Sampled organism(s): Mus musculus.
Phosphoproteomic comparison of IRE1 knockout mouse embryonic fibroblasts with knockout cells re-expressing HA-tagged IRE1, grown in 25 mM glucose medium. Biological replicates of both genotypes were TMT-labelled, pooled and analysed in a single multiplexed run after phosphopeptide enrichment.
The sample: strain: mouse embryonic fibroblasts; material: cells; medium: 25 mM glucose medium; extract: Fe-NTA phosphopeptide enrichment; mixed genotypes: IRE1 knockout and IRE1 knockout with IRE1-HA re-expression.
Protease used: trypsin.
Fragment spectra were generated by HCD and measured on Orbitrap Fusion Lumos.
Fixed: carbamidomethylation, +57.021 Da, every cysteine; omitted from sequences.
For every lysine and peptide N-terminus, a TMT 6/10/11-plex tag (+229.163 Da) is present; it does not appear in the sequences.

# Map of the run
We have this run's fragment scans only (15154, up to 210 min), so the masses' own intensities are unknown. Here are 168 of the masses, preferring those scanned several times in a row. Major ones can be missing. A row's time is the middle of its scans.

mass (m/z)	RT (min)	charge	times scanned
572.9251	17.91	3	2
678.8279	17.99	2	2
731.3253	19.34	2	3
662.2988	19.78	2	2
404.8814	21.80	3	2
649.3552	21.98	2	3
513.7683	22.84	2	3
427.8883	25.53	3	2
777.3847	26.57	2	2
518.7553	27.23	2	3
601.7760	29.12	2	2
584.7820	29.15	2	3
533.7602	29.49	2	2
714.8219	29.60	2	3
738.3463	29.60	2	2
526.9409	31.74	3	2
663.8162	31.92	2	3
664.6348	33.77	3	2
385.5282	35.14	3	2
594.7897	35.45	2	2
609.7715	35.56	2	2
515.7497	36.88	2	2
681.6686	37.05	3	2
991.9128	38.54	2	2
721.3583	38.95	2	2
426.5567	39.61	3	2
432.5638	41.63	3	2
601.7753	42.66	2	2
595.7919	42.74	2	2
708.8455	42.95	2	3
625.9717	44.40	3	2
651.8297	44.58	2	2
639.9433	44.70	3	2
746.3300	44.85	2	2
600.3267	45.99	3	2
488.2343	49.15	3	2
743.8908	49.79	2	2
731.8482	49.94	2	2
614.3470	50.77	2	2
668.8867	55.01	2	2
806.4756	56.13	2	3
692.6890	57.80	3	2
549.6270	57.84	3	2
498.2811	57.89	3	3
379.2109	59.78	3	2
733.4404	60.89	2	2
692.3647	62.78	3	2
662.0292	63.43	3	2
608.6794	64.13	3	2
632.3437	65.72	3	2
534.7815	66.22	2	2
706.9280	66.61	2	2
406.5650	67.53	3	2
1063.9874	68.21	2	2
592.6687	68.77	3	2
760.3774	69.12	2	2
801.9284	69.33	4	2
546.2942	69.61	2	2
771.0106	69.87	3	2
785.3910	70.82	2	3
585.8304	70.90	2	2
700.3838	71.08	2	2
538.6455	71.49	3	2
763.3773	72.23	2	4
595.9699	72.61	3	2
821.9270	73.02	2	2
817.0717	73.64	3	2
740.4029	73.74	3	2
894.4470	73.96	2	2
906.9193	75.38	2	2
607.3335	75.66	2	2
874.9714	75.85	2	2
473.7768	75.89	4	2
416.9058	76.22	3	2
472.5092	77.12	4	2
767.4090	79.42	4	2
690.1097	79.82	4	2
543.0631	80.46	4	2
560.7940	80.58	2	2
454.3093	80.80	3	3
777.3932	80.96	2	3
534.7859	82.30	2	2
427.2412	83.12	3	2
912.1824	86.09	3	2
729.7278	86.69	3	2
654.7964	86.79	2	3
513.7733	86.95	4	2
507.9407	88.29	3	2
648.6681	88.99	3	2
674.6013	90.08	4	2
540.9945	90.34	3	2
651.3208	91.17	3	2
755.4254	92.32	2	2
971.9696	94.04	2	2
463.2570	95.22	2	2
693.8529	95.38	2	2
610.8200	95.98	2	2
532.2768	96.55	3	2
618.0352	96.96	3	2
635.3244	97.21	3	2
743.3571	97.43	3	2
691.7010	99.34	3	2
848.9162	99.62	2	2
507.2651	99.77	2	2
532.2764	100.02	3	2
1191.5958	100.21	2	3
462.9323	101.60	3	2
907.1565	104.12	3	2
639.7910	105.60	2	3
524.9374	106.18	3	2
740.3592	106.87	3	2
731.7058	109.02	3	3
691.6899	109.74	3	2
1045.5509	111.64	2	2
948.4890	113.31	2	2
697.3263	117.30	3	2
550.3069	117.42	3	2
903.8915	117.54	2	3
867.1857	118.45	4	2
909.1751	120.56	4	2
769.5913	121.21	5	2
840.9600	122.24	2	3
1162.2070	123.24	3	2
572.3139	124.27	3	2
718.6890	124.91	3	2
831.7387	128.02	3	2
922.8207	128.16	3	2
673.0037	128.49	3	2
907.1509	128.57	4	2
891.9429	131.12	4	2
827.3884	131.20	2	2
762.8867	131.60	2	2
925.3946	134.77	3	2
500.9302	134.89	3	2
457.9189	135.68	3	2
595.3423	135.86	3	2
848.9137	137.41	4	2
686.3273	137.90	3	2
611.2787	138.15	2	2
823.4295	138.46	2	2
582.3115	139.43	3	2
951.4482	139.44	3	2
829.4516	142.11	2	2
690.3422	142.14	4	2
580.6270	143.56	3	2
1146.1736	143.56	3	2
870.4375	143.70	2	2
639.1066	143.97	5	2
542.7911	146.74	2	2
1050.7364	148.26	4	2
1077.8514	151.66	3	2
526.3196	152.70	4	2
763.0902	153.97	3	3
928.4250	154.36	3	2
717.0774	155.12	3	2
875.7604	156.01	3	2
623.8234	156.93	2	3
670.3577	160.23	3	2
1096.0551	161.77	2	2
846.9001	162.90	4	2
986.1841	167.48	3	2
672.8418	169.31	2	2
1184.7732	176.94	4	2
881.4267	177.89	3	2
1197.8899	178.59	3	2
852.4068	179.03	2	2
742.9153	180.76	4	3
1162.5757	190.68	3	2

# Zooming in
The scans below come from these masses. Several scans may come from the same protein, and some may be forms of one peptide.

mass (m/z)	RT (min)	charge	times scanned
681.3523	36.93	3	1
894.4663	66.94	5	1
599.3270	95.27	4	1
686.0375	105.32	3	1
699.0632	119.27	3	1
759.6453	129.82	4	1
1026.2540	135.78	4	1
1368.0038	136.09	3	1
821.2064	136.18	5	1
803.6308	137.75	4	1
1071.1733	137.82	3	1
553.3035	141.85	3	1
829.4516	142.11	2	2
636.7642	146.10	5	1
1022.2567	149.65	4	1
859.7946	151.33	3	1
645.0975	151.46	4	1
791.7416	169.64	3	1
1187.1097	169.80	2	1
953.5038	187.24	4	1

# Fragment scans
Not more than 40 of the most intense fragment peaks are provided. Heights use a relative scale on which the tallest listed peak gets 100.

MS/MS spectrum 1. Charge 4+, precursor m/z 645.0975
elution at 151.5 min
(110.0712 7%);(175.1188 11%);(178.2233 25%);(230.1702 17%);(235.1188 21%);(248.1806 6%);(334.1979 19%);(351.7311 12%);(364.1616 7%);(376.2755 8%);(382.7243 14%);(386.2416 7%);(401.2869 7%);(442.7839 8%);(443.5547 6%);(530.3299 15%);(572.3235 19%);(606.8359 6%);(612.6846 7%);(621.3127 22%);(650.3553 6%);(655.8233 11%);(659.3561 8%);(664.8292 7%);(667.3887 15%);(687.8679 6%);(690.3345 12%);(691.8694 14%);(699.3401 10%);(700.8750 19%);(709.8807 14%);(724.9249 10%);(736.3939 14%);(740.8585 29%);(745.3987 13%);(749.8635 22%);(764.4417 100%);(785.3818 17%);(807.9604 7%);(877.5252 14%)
What each peak is: Imm-H at 110.0712; y1+ at 175.1188; cleaved tag at 230.1702; int. PH at 235.1188; y5++ at 334.1979; b2++ at 351.7311; int. PHE at 364.1616; y6++ at 382.7243; b3-H3PO4++ at 386.2416; y3+ at 401.2869; b4-H3PO4++ at 442.7839; y4+ at 530.3299; b7-H3PO4++ at 572.3235; b7++ at 621.3127; b8-H2O++ at 655.8233; b9-H3PO4++ at 659.3561; b8++ at 664.8292; y5+ at 667.3887; b9-H2O++ at 699.3401; b10-H3PO4++ at 709.8807; b11-H3PO4++ at 745.3987; b10-H2O++ at 749.8635; y6+ at 764.4417; b11-H2O++ at 785.3818; y7+ at 877.5252
Sequence: KDS[+79.9663]LGSDSSTAIIPHELIR, 98%

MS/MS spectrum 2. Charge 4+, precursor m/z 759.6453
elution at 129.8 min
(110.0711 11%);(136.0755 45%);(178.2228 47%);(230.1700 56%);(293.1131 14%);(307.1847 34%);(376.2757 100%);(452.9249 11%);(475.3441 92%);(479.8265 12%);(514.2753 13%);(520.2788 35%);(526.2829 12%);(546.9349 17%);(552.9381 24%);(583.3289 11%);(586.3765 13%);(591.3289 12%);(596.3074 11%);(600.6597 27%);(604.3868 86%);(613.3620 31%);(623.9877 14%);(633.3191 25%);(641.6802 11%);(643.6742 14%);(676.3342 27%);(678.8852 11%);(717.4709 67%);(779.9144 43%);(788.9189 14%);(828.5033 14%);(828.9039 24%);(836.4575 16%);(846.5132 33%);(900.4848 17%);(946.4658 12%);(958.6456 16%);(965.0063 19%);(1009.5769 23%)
What each peak is: Imm-Y at 136.0755; cleaved tag at 230.1700; int. EY at 293.1131; b4-H3PO4++ at 307.1847; y1+ at 376.2757; y2+ at 475.3441; b11+++ at 552.9381; b6++ at 583.3289; y3-H2O+ at 586.3765; y3+ at 604.3868; b4-H3PO4+ at 613.3620; b13+++ at 633.3191; b14+++ at 676.3342; b9-H3PO4++ at 678.8852; y4+ at 717.4709; b11-H3PO4++ at 779.9144; y5-H2O+ at 828.5033; b11++ at 828.9039; b12-H3PO4++ at 836.4575; y5+ at 846.5132; b13-H3PO4++ at 900.4848; b14-H3PO4++ at 965.0063; y6+ at 1009.5769
Sequence: ARSS[+79.9663]PKSSDSDLQEYELEVK, 80% or ARS[+79.9663]SPKSSDSDLQEYELEVK, 15%

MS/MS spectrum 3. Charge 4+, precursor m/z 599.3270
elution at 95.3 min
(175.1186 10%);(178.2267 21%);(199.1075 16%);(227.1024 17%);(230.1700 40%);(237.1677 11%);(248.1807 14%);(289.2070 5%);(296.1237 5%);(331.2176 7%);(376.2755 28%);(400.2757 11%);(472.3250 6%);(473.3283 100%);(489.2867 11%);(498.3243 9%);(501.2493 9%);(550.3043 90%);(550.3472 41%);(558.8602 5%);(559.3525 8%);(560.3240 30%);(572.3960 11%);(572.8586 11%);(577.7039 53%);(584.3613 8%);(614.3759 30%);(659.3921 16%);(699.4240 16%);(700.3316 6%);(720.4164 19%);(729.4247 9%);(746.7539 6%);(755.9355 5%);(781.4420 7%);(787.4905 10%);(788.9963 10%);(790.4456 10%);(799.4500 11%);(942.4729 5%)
What each peak is: int. PE-CO at 199.1075; int. PE at 227.1024; cleaved tag at 230.1700; y2++ at 237.1677; b1+ at 331.2176; y1+ at 376.2755; y2+ at 473.3283; b3+ at 489.2867; b4+ at 560.3240; b8++ at 572.8586; y3-H2O+ at 584.3613; b9-H3PO4++ at 614.3759; b5+ at 659.3921; y4+ at 699.4240; b11-H3PO4++ at 720.4164; b12-H3PO4++ at 755.9355; b13-H3PO4++ at 799.4500
Sequence: TASAVAGKT[+79.9663]PDASPEPK, 98%

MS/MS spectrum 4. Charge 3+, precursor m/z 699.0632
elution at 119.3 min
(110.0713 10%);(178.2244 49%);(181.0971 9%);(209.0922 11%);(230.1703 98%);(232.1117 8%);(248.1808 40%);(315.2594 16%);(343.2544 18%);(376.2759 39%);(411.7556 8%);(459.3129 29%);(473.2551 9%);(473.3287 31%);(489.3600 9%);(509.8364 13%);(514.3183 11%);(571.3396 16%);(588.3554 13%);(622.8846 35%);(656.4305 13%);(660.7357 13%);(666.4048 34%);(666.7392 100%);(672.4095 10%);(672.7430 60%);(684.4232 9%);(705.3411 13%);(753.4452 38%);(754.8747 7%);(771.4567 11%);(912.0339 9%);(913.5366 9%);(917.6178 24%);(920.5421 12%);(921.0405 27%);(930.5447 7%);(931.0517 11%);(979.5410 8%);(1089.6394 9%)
What each peak is: cleaved tag at 230.1703; a1+ at 315.2594; b1+ at 343.2544; y1+ at 376.2759; y4++ at 459.3129; y5++ at 509.8364; b3+ at 514.3183; b4+ at 571.3396; y7++ at 622.8846; a5+ at 656.4305; p-H3PO4+++ at 666.4048; b5+ at 684.4232; b6-H3PO4+ at 753.4452; y4+ at 917.6178; b8-H3PO4+ at 979.5410
Sequence: LGNGLS[+79.9663]PETPSKK, 99%

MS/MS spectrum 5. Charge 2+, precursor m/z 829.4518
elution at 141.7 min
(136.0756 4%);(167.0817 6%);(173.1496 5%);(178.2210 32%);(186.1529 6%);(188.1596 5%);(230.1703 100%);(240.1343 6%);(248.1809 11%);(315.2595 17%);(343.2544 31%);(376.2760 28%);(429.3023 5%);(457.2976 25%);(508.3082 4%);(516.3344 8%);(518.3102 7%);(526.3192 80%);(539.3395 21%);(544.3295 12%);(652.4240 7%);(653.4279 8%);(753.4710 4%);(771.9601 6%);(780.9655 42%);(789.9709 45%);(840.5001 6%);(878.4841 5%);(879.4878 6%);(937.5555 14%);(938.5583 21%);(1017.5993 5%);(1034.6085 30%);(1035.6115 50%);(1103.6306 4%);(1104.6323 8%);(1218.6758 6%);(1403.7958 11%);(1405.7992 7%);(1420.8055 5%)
What each peak is: Imm-Y at 136.0756; cleaved tag at 230.1703; a1+ at 315.2595; b1+ at 343.2544; y1+ at 376.2760; a2+ at 429.3023; b2+ at 457.2976; b3-H3PO4+ at 526.3192; y2+ at 539.3395; y3+ at 652.4240; y4+ at 753.4710; y5+ at 840.5001; y6+ at 937.5555; y7+ at 1034.6085; y8-H3PO4+ at 1103.6306
Sequence: LNS[+79.9663]PPSTIYK, 99%

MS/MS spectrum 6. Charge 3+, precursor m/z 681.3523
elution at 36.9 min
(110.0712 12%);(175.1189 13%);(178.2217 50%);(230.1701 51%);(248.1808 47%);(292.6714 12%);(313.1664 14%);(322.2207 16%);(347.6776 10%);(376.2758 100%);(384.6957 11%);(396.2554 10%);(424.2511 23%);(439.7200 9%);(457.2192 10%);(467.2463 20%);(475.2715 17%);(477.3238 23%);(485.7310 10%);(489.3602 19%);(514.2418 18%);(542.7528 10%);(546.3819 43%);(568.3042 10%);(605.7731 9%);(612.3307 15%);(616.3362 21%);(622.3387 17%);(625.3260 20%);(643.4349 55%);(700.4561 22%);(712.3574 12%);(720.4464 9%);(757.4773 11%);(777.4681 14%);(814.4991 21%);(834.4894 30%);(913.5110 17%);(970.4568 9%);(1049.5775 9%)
What each peak is: Imm-H at 110.0712; cleaved tag at 230.1701; b5++ at 313.1664; y4++ at 322.2207; b6-H2O++ at 347.6776; y1+ at 376.2758; a2+ at 396.2554; b2+ at 424.2511; b9++ at 457.2192; b10++ at 485.7310; y2+ at 489.3602; b11++ at 514.2418; b12++ at 542.7528; y3+ at 546.3819; b4+ at 568.3042; b14-H2O++ at 605.7731; y14++ at 622.3387; b5+ at 625.3260; y4+ at 643.4349; y5+ at 700.4561; b6+ at 712.3574; y6+ at 757.4773; y7+ at 814.4991; b10+ at 970.4568
Sequence: GHSGGSSGGGGGGSGGGPGIK, 99%

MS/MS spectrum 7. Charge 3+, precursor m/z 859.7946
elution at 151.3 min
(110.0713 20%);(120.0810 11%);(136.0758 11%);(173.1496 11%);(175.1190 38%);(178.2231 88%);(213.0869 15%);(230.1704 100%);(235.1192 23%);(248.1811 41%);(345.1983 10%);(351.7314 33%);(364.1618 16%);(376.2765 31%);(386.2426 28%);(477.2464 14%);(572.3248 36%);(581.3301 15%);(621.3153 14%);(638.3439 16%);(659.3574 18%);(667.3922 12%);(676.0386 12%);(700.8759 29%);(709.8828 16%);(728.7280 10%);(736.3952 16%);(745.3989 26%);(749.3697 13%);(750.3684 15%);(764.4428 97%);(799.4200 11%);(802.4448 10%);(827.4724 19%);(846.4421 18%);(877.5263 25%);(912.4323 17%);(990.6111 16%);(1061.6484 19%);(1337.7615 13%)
Same neutral mass as scan 1, in a different charge state and at about the same time. Shared peaks include scan 1's b2++, b7++, y1+, y5+, y6+ and y7+.
What each peak is: Imm-H at 110.0713; y1+ at 175.1190; cleaved tag at 230.1704; int. PH at 235.1192; b2++ at 351.7314; int. PHE at 364.1618; b3-H3PO4++ at 386.2426; int. IPHE at 477.2464; b7-H3PO4++ at 572.3248; b7++ at 621.3153; b9-H3PO4++ at 659.3574; y5+ at 667.3922; b10-H3PO4++ at 709.8828; b11-H3PO4++ at 745.3989; y6+ at 764.4428; y7+ at 877.5263; y8+ at 990.6111; y9+ at 1061.6484
Sequence: KDS[+79.9663]LGSDSSTAIIPHELIR, 90% or KDSLGS[+79.9663]DSSTAIIPHELIR, 5%

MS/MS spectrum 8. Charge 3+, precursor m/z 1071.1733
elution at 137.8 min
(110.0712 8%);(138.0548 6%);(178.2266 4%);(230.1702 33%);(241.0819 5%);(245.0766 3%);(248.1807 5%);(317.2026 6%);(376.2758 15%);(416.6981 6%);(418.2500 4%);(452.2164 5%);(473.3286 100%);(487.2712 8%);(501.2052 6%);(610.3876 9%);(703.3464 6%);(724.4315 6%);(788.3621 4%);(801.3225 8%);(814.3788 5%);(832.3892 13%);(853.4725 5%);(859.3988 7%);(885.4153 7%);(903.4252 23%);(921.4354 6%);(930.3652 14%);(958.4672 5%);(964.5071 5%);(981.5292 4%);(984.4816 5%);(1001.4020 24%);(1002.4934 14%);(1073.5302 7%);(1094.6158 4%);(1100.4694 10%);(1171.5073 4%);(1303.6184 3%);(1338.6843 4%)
What each peak is: Imm-H at 110.0712; cleaved tag at 230.1702; int. DE at 245.0766; b1+ at 317.2026; y1+ at 376.2758; b2+ at 418.2500; y2+ at 473.3286; b3-H3PO4+ at 487.2712; y3+ at 610.3876; b5-H3PO4+ at 703.3464; y4+ at 724.4315; b5+ at 801.3225; b6-H3PO4+ at 832.3892; y5+ at 853.4725; b7-H3PO4+ at 903.4252; b6+ at 930.3652; y6-NH3+ at 964.5071; y6+ at 981.5292; b7+ at 1001.4020; b8-H3PO4+ at 1002.4934; b9-H3PO4+ at 1073.5302; y7+ at 1094.6158; b8+ at 1100.4694; b9+ at 1171.5073; b11-H3PO4+ at 1303.6184; y9+ at 1338.6843
Sequence: STS[+79.9663]SEEAVATEAGGSSLDELQENHPK, 80% or STSS[+79.9663]EEAVATEAGGSSLDELQENHPK, 20%

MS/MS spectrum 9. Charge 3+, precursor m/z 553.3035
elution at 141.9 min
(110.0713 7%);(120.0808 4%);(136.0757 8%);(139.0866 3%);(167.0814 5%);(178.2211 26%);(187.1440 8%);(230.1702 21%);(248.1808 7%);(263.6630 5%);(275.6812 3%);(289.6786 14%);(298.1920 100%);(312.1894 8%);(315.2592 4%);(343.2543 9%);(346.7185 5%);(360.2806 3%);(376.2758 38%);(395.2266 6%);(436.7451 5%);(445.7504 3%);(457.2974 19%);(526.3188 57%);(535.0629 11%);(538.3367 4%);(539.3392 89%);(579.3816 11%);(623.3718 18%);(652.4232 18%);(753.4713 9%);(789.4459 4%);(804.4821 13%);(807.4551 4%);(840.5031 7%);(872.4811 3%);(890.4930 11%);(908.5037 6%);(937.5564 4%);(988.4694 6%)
Same neutral mass as scan 5, in a different charge state and at about the same time. Recurring here: that scan's b1+, b2+, y1+, y2+, y3+, y4+, y5+ and y6+.
What each peak is: Imm-Y at 136.0757; cleaved tag at 230.1702; a1+ at 315.2592; b1+ at 343.2543; y1+ at 376.2758; b2+ at 457.2974; b3-H3PO4+ at 526.3188; y2+ at 539.3392; b4-H3PO4+ at 623.3718; y3+ at 652.4232; y4+ at 753.4713; b6-H3PO4+ at 807.4551; y5+ at 840.5031; b7-H3PO4+ at 908.5037; y6+ at 937.5564; b7-H2O+ at 988.4694
Sequence: LNS[+79.9663]PPSTIYK, 99%

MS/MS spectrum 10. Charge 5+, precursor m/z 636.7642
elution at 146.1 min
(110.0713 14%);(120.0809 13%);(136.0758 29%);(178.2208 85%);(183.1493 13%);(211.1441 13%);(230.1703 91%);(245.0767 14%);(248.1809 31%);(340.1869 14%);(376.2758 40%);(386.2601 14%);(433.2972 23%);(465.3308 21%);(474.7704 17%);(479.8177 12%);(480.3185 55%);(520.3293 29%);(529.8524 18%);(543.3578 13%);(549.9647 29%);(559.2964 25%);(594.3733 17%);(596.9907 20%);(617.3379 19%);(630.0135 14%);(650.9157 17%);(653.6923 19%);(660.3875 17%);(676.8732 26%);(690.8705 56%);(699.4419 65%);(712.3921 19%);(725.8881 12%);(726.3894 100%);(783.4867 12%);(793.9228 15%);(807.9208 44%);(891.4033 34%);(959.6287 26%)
What each peak is: Imm-F at 120.0809; Imm-Y at 136.0758; int. PL-CO at 183.1493; int. PL at 211.1441; cleaved tag at 230.1703; int. PLE at 340.1869; y1+ at 376.2758; b4++ at 474.7704; y4++ at 480.3185; y5++ at 529.8524; y6++ at 594.3733; b7++ at 617.3379; y7++ at 650.9157; b8++ at 690.8705; y8++ at 699.4419; b9++ at 726.3894; y10++ at 783.4867; b10++ at 807.9208; y4+ at 959.6287
Sequence: SNCKPSTFAYPAPLEVPKEK, 99%

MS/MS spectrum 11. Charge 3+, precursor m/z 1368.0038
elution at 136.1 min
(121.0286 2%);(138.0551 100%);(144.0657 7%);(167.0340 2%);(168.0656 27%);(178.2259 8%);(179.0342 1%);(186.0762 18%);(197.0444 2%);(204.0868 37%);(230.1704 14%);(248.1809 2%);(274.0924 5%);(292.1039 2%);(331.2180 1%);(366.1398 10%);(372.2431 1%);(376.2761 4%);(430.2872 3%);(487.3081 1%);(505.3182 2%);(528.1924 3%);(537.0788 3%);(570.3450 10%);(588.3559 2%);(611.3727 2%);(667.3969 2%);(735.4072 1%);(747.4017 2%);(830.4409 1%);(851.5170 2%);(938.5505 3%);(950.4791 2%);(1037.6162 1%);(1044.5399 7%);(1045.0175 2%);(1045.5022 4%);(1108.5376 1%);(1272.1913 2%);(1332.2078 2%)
What each peak is: cleaved tag at 230.1704; b1+ at 331.2180; y1+ at 376.2761; b2+ at 430.2872; b3+ at 487.3081; y2+ at 505.3182; b4-H2O+ at 570.3450; b4+ at 588.3559; b5-H2O+ at 667.3969; y4+ at 735.4072; b7-H2O+ at 851.5170; b8-H3PO4+ at 938.5505; b9-H3PO4+ at 1037.6162; y7-CH4SO+ at 1044.5399; y7+ at 1108.5376
Sequence: TVGTPIAS[+79.9663]VPGSTNTGTVPGSEKDSDPM[+15.9949]ETEEK, 25% or TVGTPIASVPGSTNTGTVPGSEKDS[+79.9663]DPM[+15.9949]ETEEK, 15% or TVGT[+79.9663]PIASVPGSTNTGTVPGSEKDSDPM[+15.9949]ETEEK, 10% or TVGTPIASVPGSTNTGTVPGS[+79.9663]EKDSDPM[+15.9949]ETEEK, 10%

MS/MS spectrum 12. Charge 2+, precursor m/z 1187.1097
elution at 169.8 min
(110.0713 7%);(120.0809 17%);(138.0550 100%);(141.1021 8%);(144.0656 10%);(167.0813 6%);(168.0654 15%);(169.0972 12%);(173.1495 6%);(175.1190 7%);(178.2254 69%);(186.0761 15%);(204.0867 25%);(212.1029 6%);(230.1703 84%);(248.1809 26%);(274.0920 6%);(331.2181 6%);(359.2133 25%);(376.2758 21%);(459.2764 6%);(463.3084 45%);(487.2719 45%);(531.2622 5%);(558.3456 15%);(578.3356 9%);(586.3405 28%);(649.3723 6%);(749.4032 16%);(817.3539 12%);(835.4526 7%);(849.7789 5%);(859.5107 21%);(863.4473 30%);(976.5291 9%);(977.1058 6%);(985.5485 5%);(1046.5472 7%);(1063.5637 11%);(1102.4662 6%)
What each peak is: cleaved tag at 230.1703; a1+ at 331.2181; b1+ at 359.2133; y1+ at 376.2758; a2+ at 459.2764; y2+ at 463.3084; b2+ at 487.2719; a3+ at 558.3456; y3+ at 578.3356; b3+ at 586.3405; y4+ at 649.3723; b4+ at 749.4032; a5+ at 835.4526; y6+ at 859.5107; b5+ at 863.4473; b6+ at 976.5291; y8-H3PO4+ at 985.5485; b7+ at 1063.5637
Sequence: EQVYNISINGS[+79.9663]PLADSK, 99%

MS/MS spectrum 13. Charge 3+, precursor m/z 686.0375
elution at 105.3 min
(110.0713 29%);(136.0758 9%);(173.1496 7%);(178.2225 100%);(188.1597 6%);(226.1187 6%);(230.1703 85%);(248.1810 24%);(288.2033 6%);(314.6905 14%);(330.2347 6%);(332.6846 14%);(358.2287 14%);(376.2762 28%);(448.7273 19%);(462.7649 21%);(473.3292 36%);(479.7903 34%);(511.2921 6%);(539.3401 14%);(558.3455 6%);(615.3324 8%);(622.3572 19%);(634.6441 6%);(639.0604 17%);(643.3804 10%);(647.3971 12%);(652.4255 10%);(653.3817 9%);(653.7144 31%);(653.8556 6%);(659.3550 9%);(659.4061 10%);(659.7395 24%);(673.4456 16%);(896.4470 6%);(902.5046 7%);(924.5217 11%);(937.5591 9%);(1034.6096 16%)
Against scan 5, the neutral mass is about 398.20 Da heavier. The peaks in common include that scan's y1+, y2+, y3+, y6+ and y7+.
What each peak is: Imm-Y at 136.0758; cleaved tag at 230.1703; b3++ at 314.6905; a1+ at 330.2347; b1+ at 358.2287; y1+ at 376.2762; b6-H3PO4++ at 462.7649; b7-H3PO4++ at 511.2921; y2+ at 539.3401; y3+ at 652.4255; p-H3PO4+++ at 653.3817; b10-H3PO4++ at 653.8556; b6-H3PO4+ at 924.5217; y6+ at 937.5591; y7+ at 1034.6096
Sequence: QNRLNS[+79.9663]PPSTIYK, 99%

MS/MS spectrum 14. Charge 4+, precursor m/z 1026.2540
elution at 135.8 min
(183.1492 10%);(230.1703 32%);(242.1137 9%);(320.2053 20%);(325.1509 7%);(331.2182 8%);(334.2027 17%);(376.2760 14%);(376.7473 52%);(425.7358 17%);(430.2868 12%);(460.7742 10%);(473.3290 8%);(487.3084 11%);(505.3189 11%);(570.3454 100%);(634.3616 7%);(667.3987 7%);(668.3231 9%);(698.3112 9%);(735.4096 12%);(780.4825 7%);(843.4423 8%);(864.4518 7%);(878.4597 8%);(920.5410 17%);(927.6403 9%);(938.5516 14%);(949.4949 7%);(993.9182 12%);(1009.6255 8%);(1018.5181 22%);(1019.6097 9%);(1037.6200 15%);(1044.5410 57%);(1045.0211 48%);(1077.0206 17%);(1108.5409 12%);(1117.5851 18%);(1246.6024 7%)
What each peak is: cleaved tag at 230.1703; int. PGS at 242.1137; b1+ at 331.2182; y1+ at 376.2760; b2+ at 430.2868; b3+ at 487.3084; y2+ at 505.3189; b4-H3PO4+ at 570.3454; y3+ at 634.3616; b5-H3PO4+ at 667.3987; b4+ at 668.3231; y4+ at 735.4096; b6-H3PO4+ at 780.4825; int. PGSEKD at 843.4423; y5+ at 864.4518; b6+ at 878.4597; b8-H3PO4+ at 938.5516; b7+ at 949.4949; b8-H2O+ at 1018.5181; b9-H3PO4+ at 1037.6200; y7-CH4SO+ at 1044.5410; y15-CH4SO++ at 1045.0211; y15++ at 1077.0206; y7+ at 1108.5409; b9-H2O+ at 1117.5851; y9-CH4SO+ at 1246.6024
Sequence: TVGT[+79.9663]PIASVPGSTNTGTVPGSEKDSDPM[+15.9949]ETEEK, 99%

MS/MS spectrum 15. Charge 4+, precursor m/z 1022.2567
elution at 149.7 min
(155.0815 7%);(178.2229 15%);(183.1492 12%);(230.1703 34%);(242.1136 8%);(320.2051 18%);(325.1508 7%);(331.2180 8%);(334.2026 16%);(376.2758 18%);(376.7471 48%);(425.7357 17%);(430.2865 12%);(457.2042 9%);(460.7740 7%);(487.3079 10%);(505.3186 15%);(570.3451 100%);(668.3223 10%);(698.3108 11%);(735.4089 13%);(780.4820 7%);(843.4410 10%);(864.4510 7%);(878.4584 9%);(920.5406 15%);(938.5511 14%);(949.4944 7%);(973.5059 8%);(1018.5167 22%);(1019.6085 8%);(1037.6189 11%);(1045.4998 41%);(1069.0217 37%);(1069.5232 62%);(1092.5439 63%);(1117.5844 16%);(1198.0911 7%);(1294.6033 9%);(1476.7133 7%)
Relative to scan 14, the neutral mass is about 15.99 Da lighter. The peaks in common include that scan's b3+, b4+, b6+, b7+, y1+, y2+, y4+ and y5+. Moved by the same mass, divided by the ion's charge: that scan's y7+ to 1092.5439, y15++ to 1069.0217.
What each peak is: int. PG at 155.0815; cleaved tag at 230.1703; int. PGS at 242.1136; b1+ at 331.2180; y1+ at 376.2758; b2+ at 430.2865; int. PGSTN at 457.2042; b3+ at 487.3079; y2+ at 505.3186; b4-H3PO4+ at 570.3451; b4+ at 668.3223; y4+ at 735.4089; b6-H3PO4+ at 780.4820; int. PGSEKD at 843.4410; y5+ at 864.4510; b6+ at 878.4584; b8-H3PO4+ at 938.5511; b7+ at 949.4944; b8-H2O+ at 1018.5167; b9-H3PO4+ at 1037.6189; y15++ at 1069.0217; y15++ 13C at 1069.5232; y7+ at 1092.5439; b9-H2O+ at 1117.5844; y9+ at 1294.6033
Sequence: TVGT[+79.9663]PIASVPGSTNTGTVPGSEKDSDPMETEEK, 90%

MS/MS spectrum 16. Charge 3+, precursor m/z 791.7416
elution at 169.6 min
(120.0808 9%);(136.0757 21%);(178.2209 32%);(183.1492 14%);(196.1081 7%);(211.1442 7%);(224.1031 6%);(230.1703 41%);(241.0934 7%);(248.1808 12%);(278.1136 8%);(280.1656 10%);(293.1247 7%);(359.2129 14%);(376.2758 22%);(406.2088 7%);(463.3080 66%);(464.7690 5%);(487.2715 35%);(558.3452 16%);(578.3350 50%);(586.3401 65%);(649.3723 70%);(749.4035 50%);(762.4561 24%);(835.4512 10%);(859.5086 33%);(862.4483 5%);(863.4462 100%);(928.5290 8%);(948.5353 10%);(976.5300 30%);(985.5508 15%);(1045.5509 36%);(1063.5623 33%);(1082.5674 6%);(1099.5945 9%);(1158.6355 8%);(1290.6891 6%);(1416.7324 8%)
The same neutral mass as scan 12, in a different charge state and at about the same time. The peaks in common include scan 12's b5+, b6+, b7+, y1+, y2+, y3+, y4+ and y6+.
What each peak is: Imm-Y at 136.0757; int. PL-CO at 183.1492; int. PL at 211.1442; cleaved tag at 230.1703; int. YN at 278.1136; b1+ at 359.2129; y1+ at 376.2758; y2+ at 463.3080; y7-H3PO4++ at 464.7690; b2+ at 487.2715; a3+ at 558.3452; y3+ at 578.3350; b3+ at 586.3401; y4+ at 649.3723; b4+ at 749.4035; y5+ at 762.4561; a5+ at 835.4512; y6+ at 859.5086; b5+ at 863.4462; y7-H3PO4+ at 928.5290; a6+ at 948.5353; b6+ at 976.5300; y8-H3PO4+ at 985.5508; b7-H2O+ at 1045.5509; b7+ at 1063.5623; y9-H3PO4+ at 1099.5945; b8-H2O+ at 1158.6355; b9+ at 1290.6891; b11-H3PO4+ at 1416.7324
Sequence: EQVYNISINGS[+79.9663]PLADSK, 99%

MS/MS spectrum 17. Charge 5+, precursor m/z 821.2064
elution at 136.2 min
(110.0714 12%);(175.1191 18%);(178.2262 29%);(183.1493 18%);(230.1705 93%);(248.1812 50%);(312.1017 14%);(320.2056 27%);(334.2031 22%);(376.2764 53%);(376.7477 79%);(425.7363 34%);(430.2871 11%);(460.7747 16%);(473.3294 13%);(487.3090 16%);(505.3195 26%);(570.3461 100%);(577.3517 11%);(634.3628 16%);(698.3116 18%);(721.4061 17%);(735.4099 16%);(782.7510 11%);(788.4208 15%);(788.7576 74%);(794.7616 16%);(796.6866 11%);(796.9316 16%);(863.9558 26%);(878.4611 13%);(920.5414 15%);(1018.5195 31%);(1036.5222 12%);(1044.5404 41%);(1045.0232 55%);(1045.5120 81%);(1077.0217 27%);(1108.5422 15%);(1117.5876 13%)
The same neutral mass as scan 14, in a different charge state and at about the same time. Recurring here: scan 14's b3+, b6+, y1+, y2+, y3+, y4+, y7+ and y15++.
What each peak is: cleaved tag at 230.1705; y1+ at 376.2764; b2+ at 430.2871; b3+ at 487.3090; y2+ at 505.3195; b4-H3PO4+ at 570.3461; y3+ at 634.3628; y4+ at 735.4099; b6+ at 878.4611; b8-H2O+ at 1018.5195; b8+ at 1036.5222; y7-CH4SO+ at 1044.5404; y15-CH4SO++ at 1045.0232; y15++ at 1077.0217; y7+ at 1108.5422; b9-H2O+ at 1117.5876
Sequence: TVGT[+79.9663]PIASVPGSTNTGTVPGSEKDSDPM[+15.9949]ETEEK, 90%

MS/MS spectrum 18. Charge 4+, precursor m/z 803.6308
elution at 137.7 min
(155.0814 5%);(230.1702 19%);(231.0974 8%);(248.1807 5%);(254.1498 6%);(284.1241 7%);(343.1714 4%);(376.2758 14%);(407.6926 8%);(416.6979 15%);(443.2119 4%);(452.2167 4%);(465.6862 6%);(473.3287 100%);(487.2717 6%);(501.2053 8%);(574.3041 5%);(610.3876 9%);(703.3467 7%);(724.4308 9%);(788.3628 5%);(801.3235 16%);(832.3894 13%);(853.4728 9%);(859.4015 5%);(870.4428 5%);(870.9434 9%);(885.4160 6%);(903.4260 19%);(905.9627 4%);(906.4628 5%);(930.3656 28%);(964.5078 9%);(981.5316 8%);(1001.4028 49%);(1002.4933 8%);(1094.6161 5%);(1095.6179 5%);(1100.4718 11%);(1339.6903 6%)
What each peak is: cleaved tag at 230.1702; int. TE at 231.0974; y1+ at 376.2758; y2+ at 473.3287; b3-H3PO4+ at 487.2717; b4-H3PO4+ at 574.3041; y3+ at 610.3876; b5-H3PO4+ at 703.3467; y4+ at 724.4308; b5+ at 801.3235; b6-H3PO4+ at 832.3894; y5+ at 853.4728; y14++ at 870.4428; y14++ 13C at 870.9434; b7-H3PO4+ at 903.4260; y15++ at 905.9627; y15++ 13C at 906.4628; b6+ at 930.3656; y6-NH3+ at 964.5078; y6+ at 981.5316; b7+ at 1001.4028; b8-H3PO4+ at 1002.4933; y7+ at 1094.6161; y7+ 13C at 1095.6179; b8+ at 1100.4718
Sequence: STS[+79.9663]SEEAVATEAGGSSLDELQENHPK, 35% or S[+79.9663]TSSEEAVATEAGGSSLDELQENHPK, 25% or ST[+79.9663]SSEEAVATEAGGSSLDELQENHPK, 25% or STSS[+79.9663]EEAVATEAGGSSLDELQENHPK, 15%

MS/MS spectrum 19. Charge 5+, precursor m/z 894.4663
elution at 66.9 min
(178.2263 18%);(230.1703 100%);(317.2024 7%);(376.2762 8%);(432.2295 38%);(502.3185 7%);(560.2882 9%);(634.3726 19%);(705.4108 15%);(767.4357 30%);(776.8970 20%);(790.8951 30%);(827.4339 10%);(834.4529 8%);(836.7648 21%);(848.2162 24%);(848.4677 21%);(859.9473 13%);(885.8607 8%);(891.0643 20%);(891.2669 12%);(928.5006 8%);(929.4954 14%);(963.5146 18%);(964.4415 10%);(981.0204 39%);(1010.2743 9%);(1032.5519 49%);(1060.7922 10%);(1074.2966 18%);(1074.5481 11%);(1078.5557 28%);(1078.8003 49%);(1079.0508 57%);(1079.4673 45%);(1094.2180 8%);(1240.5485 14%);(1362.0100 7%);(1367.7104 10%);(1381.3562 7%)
What each peak is: cleaved tag at 230.1703; b1+ at 317.2024; y1+ at 376.2762; b2+ at 432.2295; int. SGK at 502.3185; b3+ at 560.2882; y4+ at 634.3726; y5+ at 705.4108; y11++ at 767.4357; b11++ at 790.8951; y6+ at 834.4529; b19+++ at 836.7648; p-NH3^5 at 891.0643; p-NH3^5 13C at 891.2669; y24+++ at 963.5146; b7+ at 964.4415; y16++ at 981.0204; y8+ at 1032.5519; b8+ at 1079.4673
Sequence: SDQSSTEDSGKPTGGNSGKPTGGDSGKPTEAGSNK, 90%

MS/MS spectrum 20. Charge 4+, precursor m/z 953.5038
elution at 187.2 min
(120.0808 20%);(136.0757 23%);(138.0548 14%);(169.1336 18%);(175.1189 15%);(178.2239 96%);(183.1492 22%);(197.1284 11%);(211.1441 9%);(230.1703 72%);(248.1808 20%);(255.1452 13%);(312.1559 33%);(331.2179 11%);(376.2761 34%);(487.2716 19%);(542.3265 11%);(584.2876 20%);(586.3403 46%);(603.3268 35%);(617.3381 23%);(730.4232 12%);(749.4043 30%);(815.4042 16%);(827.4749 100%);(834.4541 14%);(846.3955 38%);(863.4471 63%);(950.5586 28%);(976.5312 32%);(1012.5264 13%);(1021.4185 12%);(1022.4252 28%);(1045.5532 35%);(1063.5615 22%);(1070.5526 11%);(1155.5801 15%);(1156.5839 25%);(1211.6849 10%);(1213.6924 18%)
Relative to scan 12, the neutral mass is about 1437.78 Da heavier. The peaks in common include scan 12's b2+, b3+, b4+, b5+, b6+ and b7+.
What each peak is: Imm-Y at 136.0757; int. VP-CO at 169.1336; y1+ at 175.1189; int. PL-CO at 183.1492; int. VP at 197.1284; int. PL at 211.1441; cleaved tag at 230.1703; a1+ at 331.2179; b2+ at 487.2716; b3+ at 586.3403; y7+ at 617.3381; y8+ at 730.4232; b4+ at 749.4043; y9+ at 827.4749; b5+ at 863.4471; y17++ at 950.5586; b6+ at 976.5312; b7-H2O+ at 1045.5532; b7+ at 1063.5615; y23-H3PO4++ at 1211.6849; y13+ at 1213.6924
Sequence: EQVYNISIN[+0.9840]GS[+79.9663]PLADSKEISLSVPIGGGASLR, 90%

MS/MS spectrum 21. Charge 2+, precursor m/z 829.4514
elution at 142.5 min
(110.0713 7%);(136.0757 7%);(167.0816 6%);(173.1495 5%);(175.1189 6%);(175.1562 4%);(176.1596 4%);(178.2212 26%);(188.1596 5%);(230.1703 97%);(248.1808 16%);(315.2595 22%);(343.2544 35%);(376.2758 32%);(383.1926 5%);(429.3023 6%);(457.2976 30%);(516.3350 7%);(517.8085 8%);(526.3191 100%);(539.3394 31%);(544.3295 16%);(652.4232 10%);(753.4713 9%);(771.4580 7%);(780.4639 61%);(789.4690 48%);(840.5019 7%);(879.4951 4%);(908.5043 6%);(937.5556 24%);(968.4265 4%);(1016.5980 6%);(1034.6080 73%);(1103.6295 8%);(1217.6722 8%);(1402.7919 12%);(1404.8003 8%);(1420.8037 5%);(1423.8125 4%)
Same neutral mass as scan 9, at another charge. The peaks in common include scan 9's b1+, b2+, y1+, y2+, y3+, y4+, y5+ and y6+.
What each peak is: Imm-Y at 136.0757; cleaved tag at 230.1703; a1+ at 315.2595; b1+ at 343.2544; y1+ at 376.2758; int. PPST at 383.1926; a2+ at 429.3023; b2+ at 457.2976; y7++ at 517.8085; b3-H3PO4+ at 526.3191; y2+ at 539.3394; y3+ at 652.4232; y4+ at 753.4713; p-H3PO4++ at 780.4639; y5+ at 840.5019; b7-H3PO4+ at 908.5043; y6+ at 937.5556; y7-H2O+ at 1016.5980; y7+ at 1034.6080; y8-H3PO4+ at 1103.6295; y9-H3PO4+ at 1217.6722
Sequence: LNS[+79.9663]PPSTIYK, 99%

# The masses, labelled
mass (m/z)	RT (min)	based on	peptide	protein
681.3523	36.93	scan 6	GHSGGSSGGGGGGSGGGPGIK	Fndc3b
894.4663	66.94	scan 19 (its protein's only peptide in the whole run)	SDQSSTEDSGKPTGGNSGKPTGGDSGKPTEAGSNK	Tgoln1 (rests on one peptide)
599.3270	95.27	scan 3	TASAVAGKT[+79.9663]PDASPEPK	Psmd1
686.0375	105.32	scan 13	QNRLNS[+79.9663]PPSTIYK	Fndc3b
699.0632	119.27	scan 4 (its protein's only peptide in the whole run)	LGNGLS[+79.9663]PETPSKK	Gzf1 (rests on one peptide)
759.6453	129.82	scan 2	ARSS[+79.9663]PKSSDSDLQEYELEVK (site uncertain)	Fndc3b
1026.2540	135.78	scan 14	TVGT[+79.9663]PIASVPGSTNTGTVPGSEKDSDPM[+15.9949]ETEEK	Psmd1
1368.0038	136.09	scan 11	TVGTPIAS[+79.9663]VPGSTNTGTVPGSEKDSDPM[+15.9949]ETEEK (only a guess)	Psmd1, if the peptide is right
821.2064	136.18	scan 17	TVGT[+79.9663]PIASVPGSTNTGTVPGSEKDSDPM[+15.9949]ETEEK	Psmd1
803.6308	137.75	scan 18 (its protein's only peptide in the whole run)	STS[+79.9663]SEEAVATEAGGSSLDELQENHPK (site uncertain)	Uri1 (rests on one peptide)
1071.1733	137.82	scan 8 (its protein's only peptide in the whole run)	STS[+79.9663]SEEAVATEAGGSSLDELQENHPK (site uncertain)	Uri1 (rests on one peptide)
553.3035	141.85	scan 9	LNS[+79.9663]PPSTIYK	Fndc3b
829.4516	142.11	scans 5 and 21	LNS[+79.9663]PPSTIYK	Fndc3b
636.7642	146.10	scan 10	SNCKPSTFAYPAPLEVPKEK	Psmd1
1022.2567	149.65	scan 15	TVGT[+79.9663]PIASVPGSTNTGTVPGSEKDSDPMETEEK	Psmd1
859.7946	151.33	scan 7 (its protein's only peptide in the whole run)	KDS[+79.9663]LGSDSSTAIIPHELIR (site uncertain)	Sufu (rests on one peptide)
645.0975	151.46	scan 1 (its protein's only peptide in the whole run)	KDS[+79.9663]LGSDSSTAIIPHELIR	Sufu (rests on one peptide)
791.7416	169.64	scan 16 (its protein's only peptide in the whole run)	EQVYNISINGS[+79.9663]PLADSK	Cdca8 (rests on one peptide)
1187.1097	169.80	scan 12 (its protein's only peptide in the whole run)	EQVYNISINGS[+79.9663]PLADSK	Cdca8 (rests on one peptide)
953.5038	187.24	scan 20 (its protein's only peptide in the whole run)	EQVYNISIN[+0.9840]GS[+79.9663]PLADSKEISLSVPIGGGASLR	Cdca8 (rests on one peptide)

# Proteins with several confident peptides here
- Scans 2, 5, 6, 9, 13 and 21: 4 peptides of Fibronectin type III domain-containing protein 3B (Fndc3b, Q6NWW9). These scans cover residues 203-215, 228-248 and 254-273 of its 1207 residues.
- Scans 3, 10, 14, 15 and 17: 3 peptides of 26S proteasome non-ATPase regulatory subunit 1 (Psmd1, Q3TXS7). These scans cover residues 270-319 and 804-823 of its 953 residues. Scan 11 may belong here too.
- Scans 12, 16 and 20: 2 peptides of Borealin (Cdca8, Q8BHX3). These scans cover residues 218-249 of its 289 residues.